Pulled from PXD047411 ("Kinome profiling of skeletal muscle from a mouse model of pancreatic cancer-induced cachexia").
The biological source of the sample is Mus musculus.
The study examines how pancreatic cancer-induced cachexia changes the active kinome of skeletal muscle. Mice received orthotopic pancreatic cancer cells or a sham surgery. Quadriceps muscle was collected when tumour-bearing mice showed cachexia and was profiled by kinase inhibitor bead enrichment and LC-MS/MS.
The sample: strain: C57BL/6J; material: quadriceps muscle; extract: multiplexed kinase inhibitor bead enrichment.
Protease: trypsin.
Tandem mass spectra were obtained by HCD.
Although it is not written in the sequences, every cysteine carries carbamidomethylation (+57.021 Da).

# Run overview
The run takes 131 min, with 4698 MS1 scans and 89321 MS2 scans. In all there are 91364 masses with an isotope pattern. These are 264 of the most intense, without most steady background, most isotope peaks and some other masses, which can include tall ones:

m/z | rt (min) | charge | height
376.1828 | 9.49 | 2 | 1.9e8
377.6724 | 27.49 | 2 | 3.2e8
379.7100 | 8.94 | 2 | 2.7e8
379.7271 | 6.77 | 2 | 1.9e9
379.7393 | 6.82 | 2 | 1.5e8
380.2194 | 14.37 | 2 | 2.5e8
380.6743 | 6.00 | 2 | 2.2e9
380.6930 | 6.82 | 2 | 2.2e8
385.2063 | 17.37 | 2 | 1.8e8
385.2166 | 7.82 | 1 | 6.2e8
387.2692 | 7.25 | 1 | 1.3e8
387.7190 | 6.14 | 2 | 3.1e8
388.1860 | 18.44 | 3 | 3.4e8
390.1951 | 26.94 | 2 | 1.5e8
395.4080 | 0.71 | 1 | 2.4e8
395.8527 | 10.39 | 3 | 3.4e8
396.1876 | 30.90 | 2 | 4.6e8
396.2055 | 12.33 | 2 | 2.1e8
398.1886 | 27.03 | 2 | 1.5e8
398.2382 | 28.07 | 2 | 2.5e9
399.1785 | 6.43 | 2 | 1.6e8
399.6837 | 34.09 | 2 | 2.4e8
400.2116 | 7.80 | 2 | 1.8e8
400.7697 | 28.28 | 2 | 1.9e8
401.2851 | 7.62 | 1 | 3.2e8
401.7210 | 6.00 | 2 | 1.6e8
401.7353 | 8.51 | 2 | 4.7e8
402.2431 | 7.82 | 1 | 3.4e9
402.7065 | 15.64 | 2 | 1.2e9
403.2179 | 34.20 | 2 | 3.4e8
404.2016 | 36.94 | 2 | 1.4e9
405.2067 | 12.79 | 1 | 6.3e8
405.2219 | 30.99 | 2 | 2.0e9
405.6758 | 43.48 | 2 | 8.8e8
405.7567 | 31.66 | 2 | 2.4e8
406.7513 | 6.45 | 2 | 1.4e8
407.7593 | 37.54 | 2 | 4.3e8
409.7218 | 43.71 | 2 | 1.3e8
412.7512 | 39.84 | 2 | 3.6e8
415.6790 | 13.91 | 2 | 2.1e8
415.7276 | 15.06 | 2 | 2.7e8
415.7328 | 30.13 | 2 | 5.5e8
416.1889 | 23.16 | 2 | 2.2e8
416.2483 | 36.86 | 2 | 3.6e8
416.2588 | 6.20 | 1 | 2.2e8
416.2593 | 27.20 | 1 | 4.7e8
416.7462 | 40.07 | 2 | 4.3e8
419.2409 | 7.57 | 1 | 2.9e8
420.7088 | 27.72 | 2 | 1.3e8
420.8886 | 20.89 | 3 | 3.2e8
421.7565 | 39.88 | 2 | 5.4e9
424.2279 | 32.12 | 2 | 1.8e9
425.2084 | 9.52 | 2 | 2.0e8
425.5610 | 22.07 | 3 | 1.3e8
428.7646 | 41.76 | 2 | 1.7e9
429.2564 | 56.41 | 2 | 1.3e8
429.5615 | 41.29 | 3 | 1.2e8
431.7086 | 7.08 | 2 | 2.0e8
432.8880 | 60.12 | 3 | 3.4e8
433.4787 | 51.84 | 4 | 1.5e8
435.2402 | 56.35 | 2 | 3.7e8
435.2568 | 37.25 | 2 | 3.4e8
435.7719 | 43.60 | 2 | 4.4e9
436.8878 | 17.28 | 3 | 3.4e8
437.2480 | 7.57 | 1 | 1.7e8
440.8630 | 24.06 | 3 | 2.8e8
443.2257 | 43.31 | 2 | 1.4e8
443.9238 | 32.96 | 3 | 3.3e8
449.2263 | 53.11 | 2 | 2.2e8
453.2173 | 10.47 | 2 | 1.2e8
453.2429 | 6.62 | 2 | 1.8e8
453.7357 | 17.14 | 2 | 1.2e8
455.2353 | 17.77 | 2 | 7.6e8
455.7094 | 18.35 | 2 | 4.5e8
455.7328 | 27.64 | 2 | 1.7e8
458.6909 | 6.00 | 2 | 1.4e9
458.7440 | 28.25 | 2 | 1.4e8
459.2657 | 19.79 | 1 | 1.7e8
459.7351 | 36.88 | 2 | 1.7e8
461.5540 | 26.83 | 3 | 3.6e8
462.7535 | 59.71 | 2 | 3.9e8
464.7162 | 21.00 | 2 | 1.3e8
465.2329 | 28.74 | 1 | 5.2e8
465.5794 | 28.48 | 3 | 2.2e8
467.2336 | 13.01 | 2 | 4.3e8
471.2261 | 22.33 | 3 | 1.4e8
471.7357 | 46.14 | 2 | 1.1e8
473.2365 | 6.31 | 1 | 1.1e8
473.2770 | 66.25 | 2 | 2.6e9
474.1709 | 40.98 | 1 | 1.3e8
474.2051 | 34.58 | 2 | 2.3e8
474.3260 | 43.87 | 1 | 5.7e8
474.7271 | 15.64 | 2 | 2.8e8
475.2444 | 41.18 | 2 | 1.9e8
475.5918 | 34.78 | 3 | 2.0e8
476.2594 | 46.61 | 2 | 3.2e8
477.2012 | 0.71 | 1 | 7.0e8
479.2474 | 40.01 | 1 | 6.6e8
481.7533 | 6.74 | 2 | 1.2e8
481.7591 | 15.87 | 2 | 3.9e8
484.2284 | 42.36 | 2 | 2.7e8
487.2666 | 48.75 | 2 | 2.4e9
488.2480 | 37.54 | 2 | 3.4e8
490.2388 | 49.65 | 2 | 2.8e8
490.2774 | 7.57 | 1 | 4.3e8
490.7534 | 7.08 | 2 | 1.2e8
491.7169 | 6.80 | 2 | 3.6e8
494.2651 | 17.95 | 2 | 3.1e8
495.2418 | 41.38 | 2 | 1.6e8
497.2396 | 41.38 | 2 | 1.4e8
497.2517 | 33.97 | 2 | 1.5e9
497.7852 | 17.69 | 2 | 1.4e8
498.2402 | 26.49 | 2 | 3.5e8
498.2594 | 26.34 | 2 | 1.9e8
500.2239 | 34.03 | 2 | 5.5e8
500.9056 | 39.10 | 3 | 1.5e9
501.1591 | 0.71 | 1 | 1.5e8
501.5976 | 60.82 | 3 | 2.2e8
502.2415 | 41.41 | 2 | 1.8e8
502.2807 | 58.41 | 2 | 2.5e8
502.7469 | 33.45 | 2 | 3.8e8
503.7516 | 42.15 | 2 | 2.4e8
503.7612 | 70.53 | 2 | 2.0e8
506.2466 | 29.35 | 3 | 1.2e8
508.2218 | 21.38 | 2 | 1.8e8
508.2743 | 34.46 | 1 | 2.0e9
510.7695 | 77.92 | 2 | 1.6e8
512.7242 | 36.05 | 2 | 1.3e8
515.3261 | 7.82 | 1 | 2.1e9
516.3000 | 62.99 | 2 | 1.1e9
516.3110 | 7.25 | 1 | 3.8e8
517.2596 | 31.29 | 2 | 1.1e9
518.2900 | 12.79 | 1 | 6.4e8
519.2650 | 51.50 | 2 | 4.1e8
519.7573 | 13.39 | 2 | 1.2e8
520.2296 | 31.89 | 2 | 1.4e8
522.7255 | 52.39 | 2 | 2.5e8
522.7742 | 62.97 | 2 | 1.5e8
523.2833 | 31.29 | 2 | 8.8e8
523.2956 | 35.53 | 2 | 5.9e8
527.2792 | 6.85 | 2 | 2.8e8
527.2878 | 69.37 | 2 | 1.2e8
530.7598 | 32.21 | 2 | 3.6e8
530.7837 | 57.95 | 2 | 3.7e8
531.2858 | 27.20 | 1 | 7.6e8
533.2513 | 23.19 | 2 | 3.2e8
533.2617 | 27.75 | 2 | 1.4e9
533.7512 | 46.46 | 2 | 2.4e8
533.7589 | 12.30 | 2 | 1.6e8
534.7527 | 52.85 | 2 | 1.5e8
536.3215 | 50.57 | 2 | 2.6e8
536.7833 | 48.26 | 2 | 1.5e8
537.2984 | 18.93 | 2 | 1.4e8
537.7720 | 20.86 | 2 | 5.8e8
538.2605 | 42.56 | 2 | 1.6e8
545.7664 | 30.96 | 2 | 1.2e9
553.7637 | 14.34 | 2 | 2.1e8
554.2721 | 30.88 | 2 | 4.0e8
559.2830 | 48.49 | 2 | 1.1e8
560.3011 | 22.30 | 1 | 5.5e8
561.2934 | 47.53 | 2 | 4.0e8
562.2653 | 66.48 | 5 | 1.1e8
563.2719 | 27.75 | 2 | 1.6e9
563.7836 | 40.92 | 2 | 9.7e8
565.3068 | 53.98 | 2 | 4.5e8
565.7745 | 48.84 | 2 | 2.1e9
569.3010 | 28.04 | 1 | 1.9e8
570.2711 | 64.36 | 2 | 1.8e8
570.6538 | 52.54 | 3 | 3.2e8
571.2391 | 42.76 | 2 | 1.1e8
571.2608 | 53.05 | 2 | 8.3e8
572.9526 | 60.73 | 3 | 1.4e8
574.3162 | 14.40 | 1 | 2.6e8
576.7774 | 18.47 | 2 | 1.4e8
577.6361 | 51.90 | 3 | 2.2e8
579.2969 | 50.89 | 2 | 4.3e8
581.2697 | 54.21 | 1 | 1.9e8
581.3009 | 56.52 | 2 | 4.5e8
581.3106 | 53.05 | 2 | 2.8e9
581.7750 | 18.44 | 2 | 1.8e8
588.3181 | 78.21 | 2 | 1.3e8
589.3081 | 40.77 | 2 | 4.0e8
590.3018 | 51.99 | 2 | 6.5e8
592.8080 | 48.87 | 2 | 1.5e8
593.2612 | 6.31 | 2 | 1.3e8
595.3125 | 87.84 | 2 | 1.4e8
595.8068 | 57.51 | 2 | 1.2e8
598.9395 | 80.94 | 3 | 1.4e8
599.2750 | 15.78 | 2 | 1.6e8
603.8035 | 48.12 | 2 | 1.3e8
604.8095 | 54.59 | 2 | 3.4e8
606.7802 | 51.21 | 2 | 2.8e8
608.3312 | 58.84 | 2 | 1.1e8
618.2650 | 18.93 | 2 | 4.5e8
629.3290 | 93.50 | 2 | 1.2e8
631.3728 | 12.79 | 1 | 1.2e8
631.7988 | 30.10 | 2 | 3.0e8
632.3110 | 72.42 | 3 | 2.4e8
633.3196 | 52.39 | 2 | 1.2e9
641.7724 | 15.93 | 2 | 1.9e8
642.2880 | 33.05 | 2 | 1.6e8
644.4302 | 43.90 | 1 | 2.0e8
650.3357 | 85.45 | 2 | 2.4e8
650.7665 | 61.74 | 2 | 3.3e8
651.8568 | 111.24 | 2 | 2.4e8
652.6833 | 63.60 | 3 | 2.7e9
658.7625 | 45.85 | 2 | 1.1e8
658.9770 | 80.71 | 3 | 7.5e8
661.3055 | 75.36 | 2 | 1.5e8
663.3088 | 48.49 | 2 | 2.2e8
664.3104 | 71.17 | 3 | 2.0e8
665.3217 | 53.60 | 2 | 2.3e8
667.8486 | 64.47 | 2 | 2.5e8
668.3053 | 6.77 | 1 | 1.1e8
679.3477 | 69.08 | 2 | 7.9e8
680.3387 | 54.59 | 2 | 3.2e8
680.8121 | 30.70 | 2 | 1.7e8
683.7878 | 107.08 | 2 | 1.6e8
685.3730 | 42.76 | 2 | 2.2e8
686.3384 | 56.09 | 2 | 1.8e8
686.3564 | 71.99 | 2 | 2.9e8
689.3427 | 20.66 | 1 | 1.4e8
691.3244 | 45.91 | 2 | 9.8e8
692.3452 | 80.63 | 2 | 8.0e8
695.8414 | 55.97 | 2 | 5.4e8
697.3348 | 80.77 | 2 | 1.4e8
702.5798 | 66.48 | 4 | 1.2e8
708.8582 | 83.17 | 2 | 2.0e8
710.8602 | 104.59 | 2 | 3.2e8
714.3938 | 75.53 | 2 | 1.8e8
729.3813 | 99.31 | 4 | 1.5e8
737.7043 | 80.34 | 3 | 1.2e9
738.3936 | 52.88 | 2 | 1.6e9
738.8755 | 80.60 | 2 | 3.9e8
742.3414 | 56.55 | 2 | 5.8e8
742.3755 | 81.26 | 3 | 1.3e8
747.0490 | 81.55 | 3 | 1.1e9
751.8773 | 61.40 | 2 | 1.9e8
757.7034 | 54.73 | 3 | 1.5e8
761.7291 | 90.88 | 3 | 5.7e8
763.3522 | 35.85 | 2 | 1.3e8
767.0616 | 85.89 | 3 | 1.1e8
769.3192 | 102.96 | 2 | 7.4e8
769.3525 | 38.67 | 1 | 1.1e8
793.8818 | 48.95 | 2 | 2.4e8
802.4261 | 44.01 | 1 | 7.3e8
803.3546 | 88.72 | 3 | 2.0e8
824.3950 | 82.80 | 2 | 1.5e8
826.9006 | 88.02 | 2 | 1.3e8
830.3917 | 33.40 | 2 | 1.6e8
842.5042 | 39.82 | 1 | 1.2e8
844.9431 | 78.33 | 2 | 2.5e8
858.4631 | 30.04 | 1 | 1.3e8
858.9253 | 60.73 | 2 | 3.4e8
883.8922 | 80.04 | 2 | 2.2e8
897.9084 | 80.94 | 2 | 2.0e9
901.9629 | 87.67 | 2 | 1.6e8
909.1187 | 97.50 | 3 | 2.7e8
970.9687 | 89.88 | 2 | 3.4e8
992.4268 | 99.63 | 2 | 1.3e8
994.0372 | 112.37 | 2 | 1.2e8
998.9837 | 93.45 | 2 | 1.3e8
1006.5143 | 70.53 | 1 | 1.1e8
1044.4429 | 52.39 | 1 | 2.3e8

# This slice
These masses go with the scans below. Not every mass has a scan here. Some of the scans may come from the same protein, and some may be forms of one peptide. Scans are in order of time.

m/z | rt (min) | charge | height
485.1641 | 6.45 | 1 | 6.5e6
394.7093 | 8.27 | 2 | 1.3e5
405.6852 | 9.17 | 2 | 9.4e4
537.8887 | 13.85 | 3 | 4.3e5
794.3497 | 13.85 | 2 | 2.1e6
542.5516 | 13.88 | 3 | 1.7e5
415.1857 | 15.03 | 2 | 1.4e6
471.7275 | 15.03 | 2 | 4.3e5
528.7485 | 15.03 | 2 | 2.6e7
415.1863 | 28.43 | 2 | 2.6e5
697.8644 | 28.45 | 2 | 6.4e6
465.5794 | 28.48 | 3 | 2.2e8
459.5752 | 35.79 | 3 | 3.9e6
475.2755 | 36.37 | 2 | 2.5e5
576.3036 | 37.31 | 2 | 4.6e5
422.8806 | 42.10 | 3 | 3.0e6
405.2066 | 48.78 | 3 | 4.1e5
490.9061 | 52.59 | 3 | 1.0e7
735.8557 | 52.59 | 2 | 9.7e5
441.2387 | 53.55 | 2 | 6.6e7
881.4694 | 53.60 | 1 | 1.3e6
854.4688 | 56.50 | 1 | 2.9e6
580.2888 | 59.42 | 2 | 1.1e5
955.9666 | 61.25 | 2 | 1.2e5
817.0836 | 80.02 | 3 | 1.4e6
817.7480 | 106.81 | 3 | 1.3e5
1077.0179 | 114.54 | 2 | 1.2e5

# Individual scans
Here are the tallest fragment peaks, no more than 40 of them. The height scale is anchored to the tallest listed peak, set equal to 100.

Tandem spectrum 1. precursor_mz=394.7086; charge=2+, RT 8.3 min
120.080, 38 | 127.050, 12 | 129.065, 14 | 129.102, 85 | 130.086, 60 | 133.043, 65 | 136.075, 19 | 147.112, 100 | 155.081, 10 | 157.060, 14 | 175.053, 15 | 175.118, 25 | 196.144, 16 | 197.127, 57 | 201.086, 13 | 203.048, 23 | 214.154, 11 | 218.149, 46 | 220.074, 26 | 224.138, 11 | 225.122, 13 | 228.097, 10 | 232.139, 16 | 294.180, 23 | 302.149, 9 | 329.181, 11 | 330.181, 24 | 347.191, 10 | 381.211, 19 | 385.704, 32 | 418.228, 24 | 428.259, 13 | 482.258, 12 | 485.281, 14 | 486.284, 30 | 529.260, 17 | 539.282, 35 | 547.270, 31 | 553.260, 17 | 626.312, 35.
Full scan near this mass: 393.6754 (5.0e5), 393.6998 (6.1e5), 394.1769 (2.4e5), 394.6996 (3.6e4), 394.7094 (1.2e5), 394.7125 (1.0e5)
Proposed peptide: QLEAEAK [0.99]
Protein: Pre-B-cell leukemia transcription factor-interacting protein 1 (Pbxip1, Q3TVI8)
Labelled peaks:
* 129.102 = y1-H2O
* 130.086 = y1-NH3
* 147.112 = y1
* 214.154 = a2
* 218.149 = y2
* 224.138 = b2-H2O
* 225.122 = b2-NH3
* 329.181 = y3-H2O
* 347.191 = y3
* 385.704 = precursor-H2O^2
* 418.228 = y4
* 529.260 = y5-H2O
* 547.270 = y5
* 553.260 = b5-H2O

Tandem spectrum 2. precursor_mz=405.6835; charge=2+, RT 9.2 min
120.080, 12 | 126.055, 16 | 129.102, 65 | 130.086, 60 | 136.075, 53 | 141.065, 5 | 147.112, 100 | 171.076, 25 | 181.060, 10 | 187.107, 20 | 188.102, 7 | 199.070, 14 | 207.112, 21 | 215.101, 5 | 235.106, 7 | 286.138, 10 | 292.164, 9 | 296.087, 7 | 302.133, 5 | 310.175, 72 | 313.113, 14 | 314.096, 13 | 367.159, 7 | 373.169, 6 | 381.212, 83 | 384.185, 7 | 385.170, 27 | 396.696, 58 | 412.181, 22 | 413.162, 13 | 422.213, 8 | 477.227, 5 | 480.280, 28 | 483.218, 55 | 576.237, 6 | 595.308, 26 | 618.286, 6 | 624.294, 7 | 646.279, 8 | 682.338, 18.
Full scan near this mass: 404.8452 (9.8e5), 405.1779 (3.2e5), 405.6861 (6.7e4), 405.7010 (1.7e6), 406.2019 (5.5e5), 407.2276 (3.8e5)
Proposed peptide: ADFSNEK [0.95]
Protein: Acylphosphatase-2 (Acyp2, P56375)
Labelled peaks:
* 120.080 = Imm-F
* 129.102 = y1-H2O
* 130.086 = y1-NH3
* 147.112 = y1
* 373.169 = y3-NH3
* 477.227 = y4
* 624.294 = y5
Likely co-fragmented peptide: QSDVAYK, charge 2, m/z 405.70; its peaks: y2 310.175, y3 381.212, y4 480.280, y5 595.308, y6 682.338

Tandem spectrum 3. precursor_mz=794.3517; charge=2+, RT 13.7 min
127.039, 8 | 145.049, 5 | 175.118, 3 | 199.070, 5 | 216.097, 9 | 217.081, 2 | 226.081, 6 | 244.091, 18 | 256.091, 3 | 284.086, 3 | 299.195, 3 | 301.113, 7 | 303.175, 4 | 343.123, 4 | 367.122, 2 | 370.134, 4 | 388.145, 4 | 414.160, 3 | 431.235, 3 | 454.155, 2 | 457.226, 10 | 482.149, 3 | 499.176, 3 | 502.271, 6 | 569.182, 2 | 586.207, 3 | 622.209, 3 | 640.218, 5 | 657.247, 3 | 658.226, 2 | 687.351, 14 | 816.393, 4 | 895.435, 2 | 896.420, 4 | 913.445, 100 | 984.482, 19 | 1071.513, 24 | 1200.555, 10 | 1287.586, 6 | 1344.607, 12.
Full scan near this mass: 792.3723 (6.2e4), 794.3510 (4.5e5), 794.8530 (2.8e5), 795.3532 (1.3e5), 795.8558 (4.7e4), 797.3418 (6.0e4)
Proposed peptide: NEGSESAPEGQAQQR [0.99]
Protein: Y-box-binding protein 1 (Ybx1, P62960)
Labelled peaks:
* 175.118 = y1
* 199.070 = int(SE-H2O)
* 216.097 = a2
* 217.081 = int(SE)
* 226.081 = b2-H2O
* 244.091 = b2
* 284.086 = b3-NH3
* 301.113 = b3
* 303.175 = y2
* 370.134 = b4-H2O
* 388.145 = b4
* 431.235 = y3
* 457.226 = y8^2
* 499.176 = b5-H2O
* 502.271 = y4
* 586.207 = b6-H2O
* 657.247 = b7-H2O
* 658.226 = b7-NH3
* 687.351 = y6
* 816.393 = y7
* 895.435 = y8-H2O
* 896.420 = y8-NH3
* 913.445 = y8
* 984.482 = y9
* 1071.513 = y10
* 1200.555 = y11
* 1287.586 = y12
* 1344.607 = y13

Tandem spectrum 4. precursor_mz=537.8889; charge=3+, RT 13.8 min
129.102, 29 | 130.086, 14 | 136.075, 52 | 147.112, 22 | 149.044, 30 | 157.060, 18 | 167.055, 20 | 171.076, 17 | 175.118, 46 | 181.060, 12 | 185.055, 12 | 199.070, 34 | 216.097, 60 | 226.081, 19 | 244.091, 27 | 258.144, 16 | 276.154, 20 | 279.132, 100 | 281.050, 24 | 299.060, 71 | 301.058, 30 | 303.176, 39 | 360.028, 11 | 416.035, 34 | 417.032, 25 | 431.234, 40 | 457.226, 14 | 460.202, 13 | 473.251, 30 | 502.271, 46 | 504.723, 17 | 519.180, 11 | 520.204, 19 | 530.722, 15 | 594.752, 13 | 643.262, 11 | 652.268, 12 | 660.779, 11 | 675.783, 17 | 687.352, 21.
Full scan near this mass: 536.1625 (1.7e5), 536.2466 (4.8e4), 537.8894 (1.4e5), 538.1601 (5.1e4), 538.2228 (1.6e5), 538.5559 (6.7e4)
Relative to scan 3, this peptide measures about 23.96 Da heavier. Shared peaks include scan 3's b2, y1, y2, y3, y4 and y6.
Proposed peptide: NEGSESAPEGQAQQR + an aluminium ion in place of three protons (+23.958 Da) (site open) [0.90]
Protein: Y-box-binding protein 1 (Ybx1, P62960)
Labelled peaks:
* 175.118 = y1
* 216.097 = a2
* 226.081 = b2-H2O
* 244.091 = b2
* 303.176 = y2
* 431.234 = y3
* 460.202 = y8-H2O^2
* 502.271 = y4
* 504.723 = y9^2
* 675.783 = y13-H2O^2
* 687.352 = y6

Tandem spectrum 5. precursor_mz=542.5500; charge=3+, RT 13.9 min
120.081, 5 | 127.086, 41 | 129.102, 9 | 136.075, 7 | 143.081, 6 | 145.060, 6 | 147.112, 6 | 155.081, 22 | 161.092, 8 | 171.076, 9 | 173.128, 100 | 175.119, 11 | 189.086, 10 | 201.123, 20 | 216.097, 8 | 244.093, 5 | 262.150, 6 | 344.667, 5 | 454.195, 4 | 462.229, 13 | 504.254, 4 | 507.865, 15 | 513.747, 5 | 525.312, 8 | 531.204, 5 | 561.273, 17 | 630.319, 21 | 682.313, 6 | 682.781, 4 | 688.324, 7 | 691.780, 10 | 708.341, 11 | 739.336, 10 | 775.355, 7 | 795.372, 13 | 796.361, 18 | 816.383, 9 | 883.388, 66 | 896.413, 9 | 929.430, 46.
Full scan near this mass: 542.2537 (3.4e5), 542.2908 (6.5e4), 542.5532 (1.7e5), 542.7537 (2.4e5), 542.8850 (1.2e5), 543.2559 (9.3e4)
Proposed peptide: none found

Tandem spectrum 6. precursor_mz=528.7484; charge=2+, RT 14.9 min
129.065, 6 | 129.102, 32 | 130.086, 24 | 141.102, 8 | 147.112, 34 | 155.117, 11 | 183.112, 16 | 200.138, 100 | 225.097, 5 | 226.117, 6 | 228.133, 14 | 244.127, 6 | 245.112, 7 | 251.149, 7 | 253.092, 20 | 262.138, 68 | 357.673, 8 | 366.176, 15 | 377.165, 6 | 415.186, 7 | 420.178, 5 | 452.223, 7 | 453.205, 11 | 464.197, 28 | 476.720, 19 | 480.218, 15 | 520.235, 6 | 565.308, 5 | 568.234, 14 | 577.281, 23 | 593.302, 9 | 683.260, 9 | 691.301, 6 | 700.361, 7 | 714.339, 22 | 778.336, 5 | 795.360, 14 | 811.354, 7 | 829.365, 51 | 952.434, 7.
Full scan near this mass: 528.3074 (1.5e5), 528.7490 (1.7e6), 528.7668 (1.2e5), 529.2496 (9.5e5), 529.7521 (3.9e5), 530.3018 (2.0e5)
Proposed peptide: NIDHLSDDK [0.99]
Protein: Troponin T, fast skeletal muscle (Tnnt3, Q9QZ47)
Labelled peaks:
* 129.102 = y1-H2O
* 130.086 = y1-NH3
* 147.112 = y1
* 200.138 = a2
* 225.097 = int(DH-CO)
* 228.133 = b2
* 244.127 = y2-H2O
* 245.112 = y2-NH3
* 251.149 = int(HL)
* 253.092 = int(DH)
* 262.138 = y2
* 357.673 = y6^2
* 366.176 = int(IDH)
* 377.165 = y3
* 415.186 = y7^2
* 452.223 = a4
* 453.205 = int(DHLS)
* 464.197 = y4
* 480.218 = b4
* 520.235 = precursor-NH3^2
* 565.308 = a5
* 577.281 = y5
* 593.302 = b5
* 714.339 = y6
* 778.336 = b7-NH3
* 795.360 = b7
* 811.354 = y7-H2O
* 829.365 = y7

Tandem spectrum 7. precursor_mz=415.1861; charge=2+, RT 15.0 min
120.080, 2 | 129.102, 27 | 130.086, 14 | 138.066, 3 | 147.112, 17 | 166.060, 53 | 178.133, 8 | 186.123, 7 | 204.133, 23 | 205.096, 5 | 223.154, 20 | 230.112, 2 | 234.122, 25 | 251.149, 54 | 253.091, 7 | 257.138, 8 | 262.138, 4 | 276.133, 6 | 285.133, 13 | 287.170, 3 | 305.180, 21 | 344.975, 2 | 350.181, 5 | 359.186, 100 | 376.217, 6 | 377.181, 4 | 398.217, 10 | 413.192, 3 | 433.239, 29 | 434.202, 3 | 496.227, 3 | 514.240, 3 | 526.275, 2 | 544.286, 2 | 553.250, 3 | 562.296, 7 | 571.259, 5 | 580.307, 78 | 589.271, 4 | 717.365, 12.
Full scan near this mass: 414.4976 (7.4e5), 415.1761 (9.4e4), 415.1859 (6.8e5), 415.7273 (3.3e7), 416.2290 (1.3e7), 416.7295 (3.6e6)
Proposed peptide: not identified

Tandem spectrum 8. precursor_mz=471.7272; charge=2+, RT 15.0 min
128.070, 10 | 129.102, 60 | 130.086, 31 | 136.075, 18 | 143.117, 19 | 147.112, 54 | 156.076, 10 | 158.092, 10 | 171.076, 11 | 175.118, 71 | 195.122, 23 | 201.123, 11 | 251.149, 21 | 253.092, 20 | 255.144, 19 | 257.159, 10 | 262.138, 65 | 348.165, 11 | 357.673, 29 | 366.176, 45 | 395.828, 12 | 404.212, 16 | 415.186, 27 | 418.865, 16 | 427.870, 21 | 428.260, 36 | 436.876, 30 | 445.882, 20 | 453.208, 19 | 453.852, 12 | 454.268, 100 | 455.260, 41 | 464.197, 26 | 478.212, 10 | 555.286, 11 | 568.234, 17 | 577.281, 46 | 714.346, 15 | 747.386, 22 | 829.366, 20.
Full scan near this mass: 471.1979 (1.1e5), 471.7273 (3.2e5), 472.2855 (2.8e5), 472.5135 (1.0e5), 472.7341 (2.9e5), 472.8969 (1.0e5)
Relative to scan 6, the neutral mass is about 114.04 Da lighter. The two peak together, so the shorter may have broken off the longer in the ion source. The peaks in common include scan 6's y1, y2, y4, y5, y6^2, y7 and y7^2. Moved by the same mass: scan 6's b4 to 366.176 (b3 here).
Proposed peptide: IDHLSDDK [0.99]
Protein: Troponin T, fast skeletal muscle (Tnnt3, Q9QZ47)
Labelled peaks:
* 129.102 = y1-H2O
* 130.086 = y1-NH3
* 147.112 = y1
* 201.123 = a2
* 262.138 = y2
* 348.165 = b3-H2O
* 357.673 = y6^2
* 366.176 = b3
* 415.186 = y7^2
* 453.208 = int(DHLS)
* 464.197 = y4
* 577.281 = y5
* 829.366 = y7

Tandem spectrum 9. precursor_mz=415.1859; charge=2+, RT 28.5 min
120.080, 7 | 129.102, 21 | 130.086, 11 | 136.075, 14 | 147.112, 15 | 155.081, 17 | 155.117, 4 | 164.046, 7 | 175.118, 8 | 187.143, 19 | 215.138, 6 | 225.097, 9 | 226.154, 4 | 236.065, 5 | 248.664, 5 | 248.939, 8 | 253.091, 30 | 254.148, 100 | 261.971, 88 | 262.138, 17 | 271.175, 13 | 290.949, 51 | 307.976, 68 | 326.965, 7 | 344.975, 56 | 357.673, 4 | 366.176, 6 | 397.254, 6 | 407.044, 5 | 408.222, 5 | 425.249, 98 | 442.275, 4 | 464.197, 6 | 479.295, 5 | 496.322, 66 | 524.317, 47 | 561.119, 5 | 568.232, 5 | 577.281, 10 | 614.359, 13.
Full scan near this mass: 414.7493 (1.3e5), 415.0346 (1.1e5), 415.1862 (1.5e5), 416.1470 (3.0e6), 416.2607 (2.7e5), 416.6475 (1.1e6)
Relative to scan 8, the neutral mass is about 113.08 Da lighter. Shared peaks include scan 8's y1, y2, y4, y5 and y6^2. Shifted by that mass: scan 8's b3 to 253.091 (b2 here).
Proposed peptide: DHLSDDK [0.80]
Protein: Troponin T, fast skeletal muscle (Tnnt3, Q9QZ47), if the peptide is right
Labelled peaks:
* 129.102 = y1-H2O
* 130.086 = y1-NH3
* 147.112 = y1
* 225.097 = a2
* 253.091 = b2
* 262.138 = y2
* 357.673 = y6^2
* 366.176 = b3
* 464.197 = y4
* 568.232 = b5
* 577.281 = y5

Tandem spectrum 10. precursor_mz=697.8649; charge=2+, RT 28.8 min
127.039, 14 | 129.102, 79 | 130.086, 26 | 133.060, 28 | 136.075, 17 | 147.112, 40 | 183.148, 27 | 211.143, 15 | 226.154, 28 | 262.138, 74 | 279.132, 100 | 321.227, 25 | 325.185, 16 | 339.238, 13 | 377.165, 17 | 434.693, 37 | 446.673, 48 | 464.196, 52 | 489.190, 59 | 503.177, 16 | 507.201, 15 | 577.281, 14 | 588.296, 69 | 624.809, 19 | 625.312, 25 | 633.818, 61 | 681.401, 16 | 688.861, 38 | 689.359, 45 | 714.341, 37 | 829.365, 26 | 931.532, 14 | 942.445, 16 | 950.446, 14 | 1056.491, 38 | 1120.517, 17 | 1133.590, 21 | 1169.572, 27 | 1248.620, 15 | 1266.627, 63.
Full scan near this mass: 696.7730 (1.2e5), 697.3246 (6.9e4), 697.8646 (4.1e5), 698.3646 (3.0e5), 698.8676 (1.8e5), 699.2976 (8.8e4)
Against scan 6, this peptide measures about 338.23 Da heavier. Shared peaks include scan 6's y1, y2, y3, y4, y5, y6 and y7. Shifted by that mass: that scan's b5 to 931.532 (b8 here), b7 to 1133.590 (b10 here).
Proposed peptide: KPLNIDHLSDDK [0.99]
Protein: Troponin T, fast skeletal muscle (Tnnt3, Q9QZ47)
Labelled peaks:
* 129.102 = y1-H2O
* 130.086 = y1-NH3
* 147.112 = y1
* 183.148 = int(PL-CO)
* 211.143 = int(PL)
* 226.154 = b2
* 262.138 = y2
* 321.227 = b3-H2O
* 325.185 = int(PLN)
* 339.238 = b3
* 377.165 = y3
* 464.196 = y4
* 577.281 = y5
* 624.809 = b11^2
* 625.312 = b11^2 isotope
* 633.818 = y11^2
* 688.861 = precursor-H2O^2
* 689.359 = precursor-H2O^2 isotope
* 714.341 = y6
* 829.365 = y7
* 931.532 = b8
* 942.445 = y8
* 1056.491 = y9
* 1133.590 = b10
* 1169.572 = y10
* 1248.620 = b11
* 1266.627 = y11

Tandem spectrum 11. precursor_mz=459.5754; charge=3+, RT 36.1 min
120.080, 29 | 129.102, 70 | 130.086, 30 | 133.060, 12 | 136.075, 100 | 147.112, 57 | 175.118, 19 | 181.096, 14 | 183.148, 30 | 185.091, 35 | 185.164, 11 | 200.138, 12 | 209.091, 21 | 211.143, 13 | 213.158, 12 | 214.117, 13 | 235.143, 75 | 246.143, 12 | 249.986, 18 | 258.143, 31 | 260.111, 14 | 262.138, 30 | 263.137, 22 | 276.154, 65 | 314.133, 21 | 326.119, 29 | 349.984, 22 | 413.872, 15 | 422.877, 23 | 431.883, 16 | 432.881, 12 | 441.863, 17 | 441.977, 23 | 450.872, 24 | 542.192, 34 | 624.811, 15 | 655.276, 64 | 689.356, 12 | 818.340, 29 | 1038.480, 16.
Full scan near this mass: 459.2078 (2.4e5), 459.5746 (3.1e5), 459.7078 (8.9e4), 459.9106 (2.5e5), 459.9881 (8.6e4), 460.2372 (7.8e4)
Proposed peptide: KPLNID[-18.0106]HLSDDK [0.15] or KPLNIDHLSD[-18.0106]DK [0.15] or KPLNIDHLS[-18.0106]DDK [0.05]
The doubt is over which residue is modified.
Protein: Troponin T, fast skeletal muscle (Tnnt3, Q9QZ47), if the peptide is right
Labelled peaks, assuming the first:
* 129.102 = y1-H2O
* 130.086 = y1-NH3
* 147.112 = y1
* 262.138 = y2
* 624.811 = y11^2
* 1038.480 = y9

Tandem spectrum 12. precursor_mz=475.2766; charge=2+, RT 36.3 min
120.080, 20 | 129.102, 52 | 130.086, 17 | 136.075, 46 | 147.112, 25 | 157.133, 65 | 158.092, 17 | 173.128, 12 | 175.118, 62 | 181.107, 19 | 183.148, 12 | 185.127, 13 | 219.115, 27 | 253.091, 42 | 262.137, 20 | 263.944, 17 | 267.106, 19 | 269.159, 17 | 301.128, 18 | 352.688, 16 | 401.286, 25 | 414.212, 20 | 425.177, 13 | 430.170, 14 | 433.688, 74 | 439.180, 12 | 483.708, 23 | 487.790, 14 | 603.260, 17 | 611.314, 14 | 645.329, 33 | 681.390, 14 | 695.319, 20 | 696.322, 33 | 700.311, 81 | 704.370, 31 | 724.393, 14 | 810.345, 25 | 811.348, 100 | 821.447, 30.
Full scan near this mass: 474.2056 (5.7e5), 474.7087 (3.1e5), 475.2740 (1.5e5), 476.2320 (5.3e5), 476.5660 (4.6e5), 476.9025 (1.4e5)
Against scan 10, this peptide measures about 445.18 Da lighter. Moved by the same mass: scan 10's y6 to 269.159 (y2 here), y9 to 611.314 (y5 here), y10 to 724.393 (y6 here), y11 to 821.447 (y7 here).
Proposed peptide: KPLNIDHL [0.85]
Protein: Troponin T, fast skeletal muscle (Tnnt3, Q9QZ47)
Labelled peaks:
* 269.159 = y2
* 611.314 = y5
* 681.390 = b6
* 724.393 = y6
* 821.447 = y7

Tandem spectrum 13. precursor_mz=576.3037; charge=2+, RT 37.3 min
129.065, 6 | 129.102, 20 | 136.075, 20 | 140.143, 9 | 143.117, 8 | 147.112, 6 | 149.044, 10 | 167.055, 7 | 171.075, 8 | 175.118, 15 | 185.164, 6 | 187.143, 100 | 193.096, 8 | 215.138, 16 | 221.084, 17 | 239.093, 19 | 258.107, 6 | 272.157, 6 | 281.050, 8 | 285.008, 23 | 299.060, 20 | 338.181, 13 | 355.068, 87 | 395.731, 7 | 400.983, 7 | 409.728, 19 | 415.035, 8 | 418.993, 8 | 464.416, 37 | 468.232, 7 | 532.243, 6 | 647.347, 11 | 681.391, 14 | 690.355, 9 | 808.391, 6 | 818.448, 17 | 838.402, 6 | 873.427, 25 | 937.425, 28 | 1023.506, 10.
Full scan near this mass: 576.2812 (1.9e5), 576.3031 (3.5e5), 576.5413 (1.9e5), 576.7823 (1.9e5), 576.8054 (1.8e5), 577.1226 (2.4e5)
Proposed peptide: KPLNIDHLSD [0.60]
Protein: Troponin T, fast skeletal muscle (Tnnt3, Q9QZ47), if the peptide is right
Labelled peaks:
* 409.728 = b7^2
* 681.391 = b6
* 818.448 = b7
* 1023.506 = y9

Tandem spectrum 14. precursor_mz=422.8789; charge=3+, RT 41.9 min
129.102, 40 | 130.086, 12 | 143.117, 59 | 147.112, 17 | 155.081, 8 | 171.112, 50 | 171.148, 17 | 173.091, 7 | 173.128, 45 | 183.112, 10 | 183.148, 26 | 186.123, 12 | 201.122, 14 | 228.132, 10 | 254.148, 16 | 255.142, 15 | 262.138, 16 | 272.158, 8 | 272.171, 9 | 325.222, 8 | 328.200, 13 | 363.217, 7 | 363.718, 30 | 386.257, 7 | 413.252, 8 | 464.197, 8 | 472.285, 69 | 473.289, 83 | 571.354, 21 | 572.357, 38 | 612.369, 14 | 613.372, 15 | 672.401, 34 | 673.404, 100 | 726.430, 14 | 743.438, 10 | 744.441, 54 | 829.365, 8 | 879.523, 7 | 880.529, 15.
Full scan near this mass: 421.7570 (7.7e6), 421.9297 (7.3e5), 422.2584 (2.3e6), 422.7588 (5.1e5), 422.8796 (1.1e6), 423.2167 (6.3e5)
Relative to scan 10, the neutral mass is about 128.10 Da lighter. Shared peaks include scan 10's y1, y2, y4 and y7.
Proposed peptide: PLNIDHLSDDK [0.70]
Protein: Troponin T, fast skeletal muscle (Tnnt3, Q9QZ47), if the peptide is right
Labelled peaks:
* 129.102 = y1-H2O
* 130.086 = y1-NH3
* 147.112 = y1
* 183.148 = a2
* 262.138 = y2
* 464.197 = y4
* 829.365 = y7

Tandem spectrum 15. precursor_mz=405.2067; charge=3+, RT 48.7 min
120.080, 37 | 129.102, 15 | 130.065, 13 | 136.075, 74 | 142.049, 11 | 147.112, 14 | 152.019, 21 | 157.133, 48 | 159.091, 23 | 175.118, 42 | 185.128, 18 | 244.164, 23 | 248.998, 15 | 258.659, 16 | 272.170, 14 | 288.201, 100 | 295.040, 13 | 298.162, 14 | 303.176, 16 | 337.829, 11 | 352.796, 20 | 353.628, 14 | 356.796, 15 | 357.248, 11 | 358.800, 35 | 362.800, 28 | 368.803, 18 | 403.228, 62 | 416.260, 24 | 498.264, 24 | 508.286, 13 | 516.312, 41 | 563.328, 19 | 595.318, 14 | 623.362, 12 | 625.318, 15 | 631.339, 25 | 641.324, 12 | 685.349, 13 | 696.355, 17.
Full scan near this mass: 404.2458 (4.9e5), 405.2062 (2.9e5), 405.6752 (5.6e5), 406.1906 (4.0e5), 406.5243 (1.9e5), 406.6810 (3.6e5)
Proposed peptide: PTHEWFLQR [0.60] or EMFKDFQLR [0.10]
More than one sequence is compatible with the scan.
Protein: Supervillin (Svil, Q8K4L3), if the peptide is right
Labelled peaks, assuming the first:
* 120.080 = Imm-F
* 159.091 = Imm-W
* 175.118 = y1
* 303.176 = y2
* 416.260 = y3
* 563.328 = y4

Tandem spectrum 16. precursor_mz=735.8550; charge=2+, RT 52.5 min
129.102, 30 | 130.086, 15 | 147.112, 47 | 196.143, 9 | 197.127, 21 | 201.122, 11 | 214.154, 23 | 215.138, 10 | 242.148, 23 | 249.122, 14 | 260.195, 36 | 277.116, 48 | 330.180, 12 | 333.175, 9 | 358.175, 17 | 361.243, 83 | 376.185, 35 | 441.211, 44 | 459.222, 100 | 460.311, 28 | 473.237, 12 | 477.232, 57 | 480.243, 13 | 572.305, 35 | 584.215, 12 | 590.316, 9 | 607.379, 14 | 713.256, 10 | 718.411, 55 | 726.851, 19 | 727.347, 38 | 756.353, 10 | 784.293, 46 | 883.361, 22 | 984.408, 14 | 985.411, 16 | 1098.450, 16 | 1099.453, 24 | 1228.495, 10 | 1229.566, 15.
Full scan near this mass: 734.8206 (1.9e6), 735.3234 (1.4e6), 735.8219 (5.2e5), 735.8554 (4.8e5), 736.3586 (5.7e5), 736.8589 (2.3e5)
Proposed peptide: QLETDKFEFGEK [0.85]
Protein: Troponin T, fast skeletal muscle (Tnnt3, Q9QZ47)
Labelled peaks:
* 129.102 = y1-H2O
* 130.086 = y1-NH3
* 147.112 = y1
* 214.154 = a2
* 242.148 = b2
* 333.175 = y3
* 480.243 = y4
* 726.851 = precursor-H2O^2
* 727.347 = precursor-NH3^2
* 756.353 = y6
* 1229.566 = y10

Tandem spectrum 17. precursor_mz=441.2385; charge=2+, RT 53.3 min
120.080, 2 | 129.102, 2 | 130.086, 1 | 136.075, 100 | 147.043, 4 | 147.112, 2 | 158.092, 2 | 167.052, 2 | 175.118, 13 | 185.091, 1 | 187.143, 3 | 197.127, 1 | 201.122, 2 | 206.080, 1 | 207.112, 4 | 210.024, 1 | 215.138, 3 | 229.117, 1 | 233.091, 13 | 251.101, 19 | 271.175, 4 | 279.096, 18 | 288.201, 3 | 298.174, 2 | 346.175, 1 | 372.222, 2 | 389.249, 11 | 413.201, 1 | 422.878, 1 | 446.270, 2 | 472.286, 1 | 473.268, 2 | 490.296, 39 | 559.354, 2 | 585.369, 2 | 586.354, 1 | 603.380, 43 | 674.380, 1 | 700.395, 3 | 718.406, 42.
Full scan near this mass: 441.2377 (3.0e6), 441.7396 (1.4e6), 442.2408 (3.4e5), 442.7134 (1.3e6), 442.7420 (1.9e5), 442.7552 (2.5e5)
Proposed peptide: YDITTLR [0.99]
Protein: Troponin T, fast skeletal muscle (Tnnt3, Q9QZ47)
Labelled peaks:
* 136.075 = Imm-Y
* 158.092 = y1-NH3
* 175.118 = y1
* 187.143 = int(IT-CO)
* 197.127 = int(IT-H2O)
* 201.122 = int(DI-CO)
* 215.138 = int(IT)
* 229.117 = int(DI)
* 251.101 = a2
* 271.175 = y2-NH3
* 279.096 = b2
* 288.201 = y2
* 372.222 = y3-NH3
* 389.249 = y3
* 472.286 = y4-H2O
* 473.268 = y4-NH3
* 490.296 = y4
* 585.369 = y5-H2O
* 586.354 = y5-NH3
* 603.380 = y5
* 700.395 = y6-H2O
* 718.406 = y6

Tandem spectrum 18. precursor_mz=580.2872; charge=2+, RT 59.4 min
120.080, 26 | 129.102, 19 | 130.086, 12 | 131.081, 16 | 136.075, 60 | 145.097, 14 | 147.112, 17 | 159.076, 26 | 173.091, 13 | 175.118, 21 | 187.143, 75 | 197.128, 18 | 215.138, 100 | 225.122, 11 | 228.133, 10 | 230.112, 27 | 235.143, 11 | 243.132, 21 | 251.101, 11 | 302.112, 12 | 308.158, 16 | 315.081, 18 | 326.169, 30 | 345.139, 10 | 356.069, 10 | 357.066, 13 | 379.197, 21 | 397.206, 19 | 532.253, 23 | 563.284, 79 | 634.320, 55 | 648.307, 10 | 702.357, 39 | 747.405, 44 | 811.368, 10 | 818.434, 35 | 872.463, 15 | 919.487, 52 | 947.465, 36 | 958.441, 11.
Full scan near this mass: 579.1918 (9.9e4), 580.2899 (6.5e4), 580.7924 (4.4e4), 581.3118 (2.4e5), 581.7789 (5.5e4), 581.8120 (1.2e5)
Proposed peptide: SAEGIGLPMER [0.90]
Protein: Supervillin (Svil, Q8K4L3)
Labelled peaks:
* 131.081 = a2
* 159.076 = b2
* 175.118 = y1
* 345.139 = b4
* 532.253 = y4
* 702.357 = y6
* 872.463 = y8

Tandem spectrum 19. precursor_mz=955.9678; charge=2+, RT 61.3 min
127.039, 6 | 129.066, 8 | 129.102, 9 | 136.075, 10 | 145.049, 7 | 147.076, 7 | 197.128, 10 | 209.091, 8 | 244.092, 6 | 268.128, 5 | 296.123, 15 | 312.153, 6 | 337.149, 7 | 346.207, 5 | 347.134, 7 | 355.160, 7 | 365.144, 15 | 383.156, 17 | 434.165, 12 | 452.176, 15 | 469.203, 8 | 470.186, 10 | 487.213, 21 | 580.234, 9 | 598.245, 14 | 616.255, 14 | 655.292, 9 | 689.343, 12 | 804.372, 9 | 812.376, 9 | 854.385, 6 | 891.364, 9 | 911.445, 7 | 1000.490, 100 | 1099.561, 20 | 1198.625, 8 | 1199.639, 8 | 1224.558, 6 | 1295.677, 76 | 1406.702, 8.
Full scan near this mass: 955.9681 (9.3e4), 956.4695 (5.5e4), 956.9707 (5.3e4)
Proposed peptide: EPSSSQPVVPVDVEDQAK [0.90]
Protein: Pre-B-cell leukemia transcription factor-interacting protein 1 (Pbxip1, Q3TVI8)
Labelled peaks:
* 129.102 = y1-H2O
* 197.128 = int(PV)
* 209.091 = b2-H2O
* 244.092 = int(DQ)
* 296.123 = b3-H2O
* 312.153 = int(PVD)
* 346.207 = y3
* 383.156 = b4-H2O
* 470.186 = b5-H2O
* 487.213 = int(PSSSQ)
* 598.245 = b6-H2O
* 616.255 = b6
* 655.292 = int(PVDVED)
* 689.343 = y6
* 804.372 = y7
* 812.376 = b8
* 911.445 = b9
* 1000.490 = y9
* 1099.561 = y10
* 1198.625 = y11
* 1295.677 = y12
* 1406.702 = y13-NH3

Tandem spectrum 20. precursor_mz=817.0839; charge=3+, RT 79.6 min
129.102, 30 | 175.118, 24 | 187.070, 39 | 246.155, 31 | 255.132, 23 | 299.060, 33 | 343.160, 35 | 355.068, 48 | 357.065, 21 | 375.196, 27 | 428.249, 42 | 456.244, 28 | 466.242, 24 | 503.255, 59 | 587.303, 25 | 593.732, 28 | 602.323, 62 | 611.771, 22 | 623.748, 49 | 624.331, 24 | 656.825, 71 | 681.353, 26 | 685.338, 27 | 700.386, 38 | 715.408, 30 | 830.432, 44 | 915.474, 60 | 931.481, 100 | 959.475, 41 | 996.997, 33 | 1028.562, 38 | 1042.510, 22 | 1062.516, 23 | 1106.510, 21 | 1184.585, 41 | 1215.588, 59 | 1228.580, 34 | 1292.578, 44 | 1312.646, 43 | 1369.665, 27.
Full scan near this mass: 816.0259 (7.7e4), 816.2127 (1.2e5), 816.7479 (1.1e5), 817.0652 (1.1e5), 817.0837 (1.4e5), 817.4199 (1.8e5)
Proposed peptide: unknown

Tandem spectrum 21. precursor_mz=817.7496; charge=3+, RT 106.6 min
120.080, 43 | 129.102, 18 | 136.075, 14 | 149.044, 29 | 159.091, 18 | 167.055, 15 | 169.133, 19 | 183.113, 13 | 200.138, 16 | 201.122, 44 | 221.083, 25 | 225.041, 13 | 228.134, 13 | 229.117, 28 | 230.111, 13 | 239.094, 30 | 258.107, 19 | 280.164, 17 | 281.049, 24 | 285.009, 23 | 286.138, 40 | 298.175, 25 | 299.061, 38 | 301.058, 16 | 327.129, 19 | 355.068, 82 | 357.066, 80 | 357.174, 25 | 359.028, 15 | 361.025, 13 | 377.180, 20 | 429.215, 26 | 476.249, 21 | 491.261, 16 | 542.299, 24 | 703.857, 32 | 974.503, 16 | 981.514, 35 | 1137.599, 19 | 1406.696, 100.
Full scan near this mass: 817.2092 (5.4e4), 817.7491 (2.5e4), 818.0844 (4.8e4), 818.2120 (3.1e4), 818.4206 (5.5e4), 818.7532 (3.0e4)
Proposed peptide: VEGAFPVTMLPGDGVGPELMHAVK [0.90]
Protein: Isocitrate dehydrogenase [NAD] subunit, mitochondrial (Idh3b, Q91VA7)
Labelled peaks:
* 120.080 = Imm-F
* 129.102 = y1-H2O
* 201.122 = a2
* 229.117 = b2
* 258.107 = int(EGA)
* 280.164 = int(PVT-H2O)
* 286.138 = b3
* 298.175 = int(PVT)
* 327.129 = int(PGDG)
* 357.174 = b4
* 429.215 = int(PVTM)
* 491.261 = y9^2
* 542.299 = int(PVTML)
* 703.857 = y14^2
* 974.503 = y19^2
* 981.514 = y9
* 1137.599 = y11
* 1406.696 = y14

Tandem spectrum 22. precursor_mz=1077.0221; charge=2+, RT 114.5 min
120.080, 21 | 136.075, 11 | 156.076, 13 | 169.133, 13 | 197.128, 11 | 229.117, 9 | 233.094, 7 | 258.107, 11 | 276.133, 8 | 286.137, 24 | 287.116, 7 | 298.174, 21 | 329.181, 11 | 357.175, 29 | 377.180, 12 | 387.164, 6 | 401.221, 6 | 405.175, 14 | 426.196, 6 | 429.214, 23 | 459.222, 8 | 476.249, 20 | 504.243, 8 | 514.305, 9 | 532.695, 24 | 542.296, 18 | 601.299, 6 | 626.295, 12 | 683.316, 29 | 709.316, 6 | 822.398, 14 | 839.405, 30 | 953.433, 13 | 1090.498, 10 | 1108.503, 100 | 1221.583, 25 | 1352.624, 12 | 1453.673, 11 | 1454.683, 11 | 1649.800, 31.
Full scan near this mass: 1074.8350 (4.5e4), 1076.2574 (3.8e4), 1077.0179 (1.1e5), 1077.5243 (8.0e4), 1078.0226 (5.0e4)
Compared with scan 21, this peptide measures about 298.20 Da lighter. Recurring here: scan 21's b2, b3 and b4. Shifted by that mass: that scan's y9 to 683.316 (y6 here), y11 to 839.405 (y8 here), y14 to 1108.503 (y11 here).
Proposed peptide: VEGAFPVTMLPGDGVGPELMH [0.99]
Protein: Isocitrate dehydrogenase [NAD] subunit, mitochondrial (Idh3b, Q91VA7)
Labelled peaks:
* 120.080 = Imm-F
* 156.076 = y1
* 169.133 = int(PV-CO)
* 197.128 = int(PV)
* 229.117 = b2
* 233.094 = int(TM)
* 258.107 = int(EGA)
* 276.133 = int(GAF)
* 286.137 = b3
* 287.116 = y2
* 298.174 = int(PVT)
* 329.181 = a4
* 357.175 = b4
* 405.175 = int(EGAF)
* 426.196 = int(PGDGV)
* 429.214 = int(PVTM)
* 476.249 = a5
* 504.243 = b5
* 542.296 = int(PVTML)
* 601.299 = b6
* 626.295 = y5
* 683.316 = y6
* 839.405 = y8
* 1090.498 = y11-H2O
* 1108.503 = y11
* 1221.583 = y12
* 1352.624 = y13
* 1453.673 = y14
* 1454.683 = y14 isotope
* 1649.800 = y16

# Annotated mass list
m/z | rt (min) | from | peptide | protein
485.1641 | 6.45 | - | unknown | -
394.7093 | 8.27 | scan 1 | QLEAEAK | Pbxip1
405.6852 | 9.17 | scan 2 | ADFSNEK | Acyp2
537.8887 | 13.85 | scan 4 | NEGSESAPEGQAQQR with an aluminium ion in place of three protons (+23.958 Da); the site is not settled | Ybx1
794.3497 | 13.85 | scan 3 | NEGSESAPEGQAQQR | Ybx1
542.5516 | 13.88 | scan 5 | unknown | -
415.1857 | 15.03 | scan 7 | unknown | -
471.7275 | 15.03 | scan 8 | IDHLSDDK | Tnnt3
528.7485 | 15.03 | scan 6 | NIDHLSDDK | Tnnt3
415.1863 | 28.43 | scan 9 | DHLSDDK (uncertain) | Tnnt3, if the peptide is right
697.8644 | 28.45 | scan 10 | KPLNIDHLSDDK | Tnnt3
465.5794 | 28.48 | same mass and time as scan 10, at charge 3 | KPLNIDHLSDDK | Tnnt3
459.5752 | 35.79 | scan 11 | KPLNID[-18.0106]HLSDDK (only a guess) | Tnnt3, if the peptide is right
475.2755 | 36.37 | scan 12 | KPLNIDHL | Tnnt3
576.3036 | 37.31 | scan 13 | KPLNIDHLSD (uncertain) | Tnnt3, if the peptide is right
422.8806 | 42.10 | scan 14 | PLNIDHLSDDK (uncertain) | Tnnt3, if the peptide is right
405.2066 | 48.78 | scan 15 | PTHEWFLQR (uncertain) | Svil, if the peptide is right
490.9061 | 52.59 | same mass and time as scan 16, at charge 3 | QLETDKFEFGEK | Tnnt3
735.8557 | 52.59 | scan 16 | QLETDKFEFGEK | Tnnt3
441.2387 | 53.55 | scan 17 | YDITTLR | Tnnt3
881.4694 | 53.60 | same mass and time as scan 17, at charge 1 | YDITTLR | Tnnt3
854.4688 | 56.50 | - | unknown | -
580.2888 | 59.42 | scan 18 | SAEGIGLPMER | Svil
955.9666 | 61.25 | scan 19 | EPSSSQPVVPVDVEDQAK | Pbxip1
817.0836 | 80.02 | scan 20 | unknown | -
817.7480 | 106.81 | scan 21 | VEGAFPVTMLPGDGVGPELMHAVK | Idh3b
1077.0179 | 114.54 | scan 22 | VEGAFPVTMLPGDGVGPELMH | Idh3b

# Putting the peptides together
- Scans 1 and 19: 2 peptides of Pre-B-cell leukemia transcription factor-interacting protein 1 (Pbxip1, Q3TVI8). These scans cover residues 162-179 and 386-392 of its 727 residues.
- Scans 6, 8, 10, 12, 16 and 17: 6 peptides of Troponin T, fast skeletal muscle (Tnnt3, Q9QZ47). These scans cover residues 198-209, 223-234 and 240-246 of its 272 residues. Scans 9, 11, 13 and 14 may belong here too.
- Scans 21 and 22: 2 peptides of Isocitrate dehydrogenase [NAD] subunit, mitochondrial (Idh3b, Q91VA7). These scans cover residues 44-67 of its 384 residues.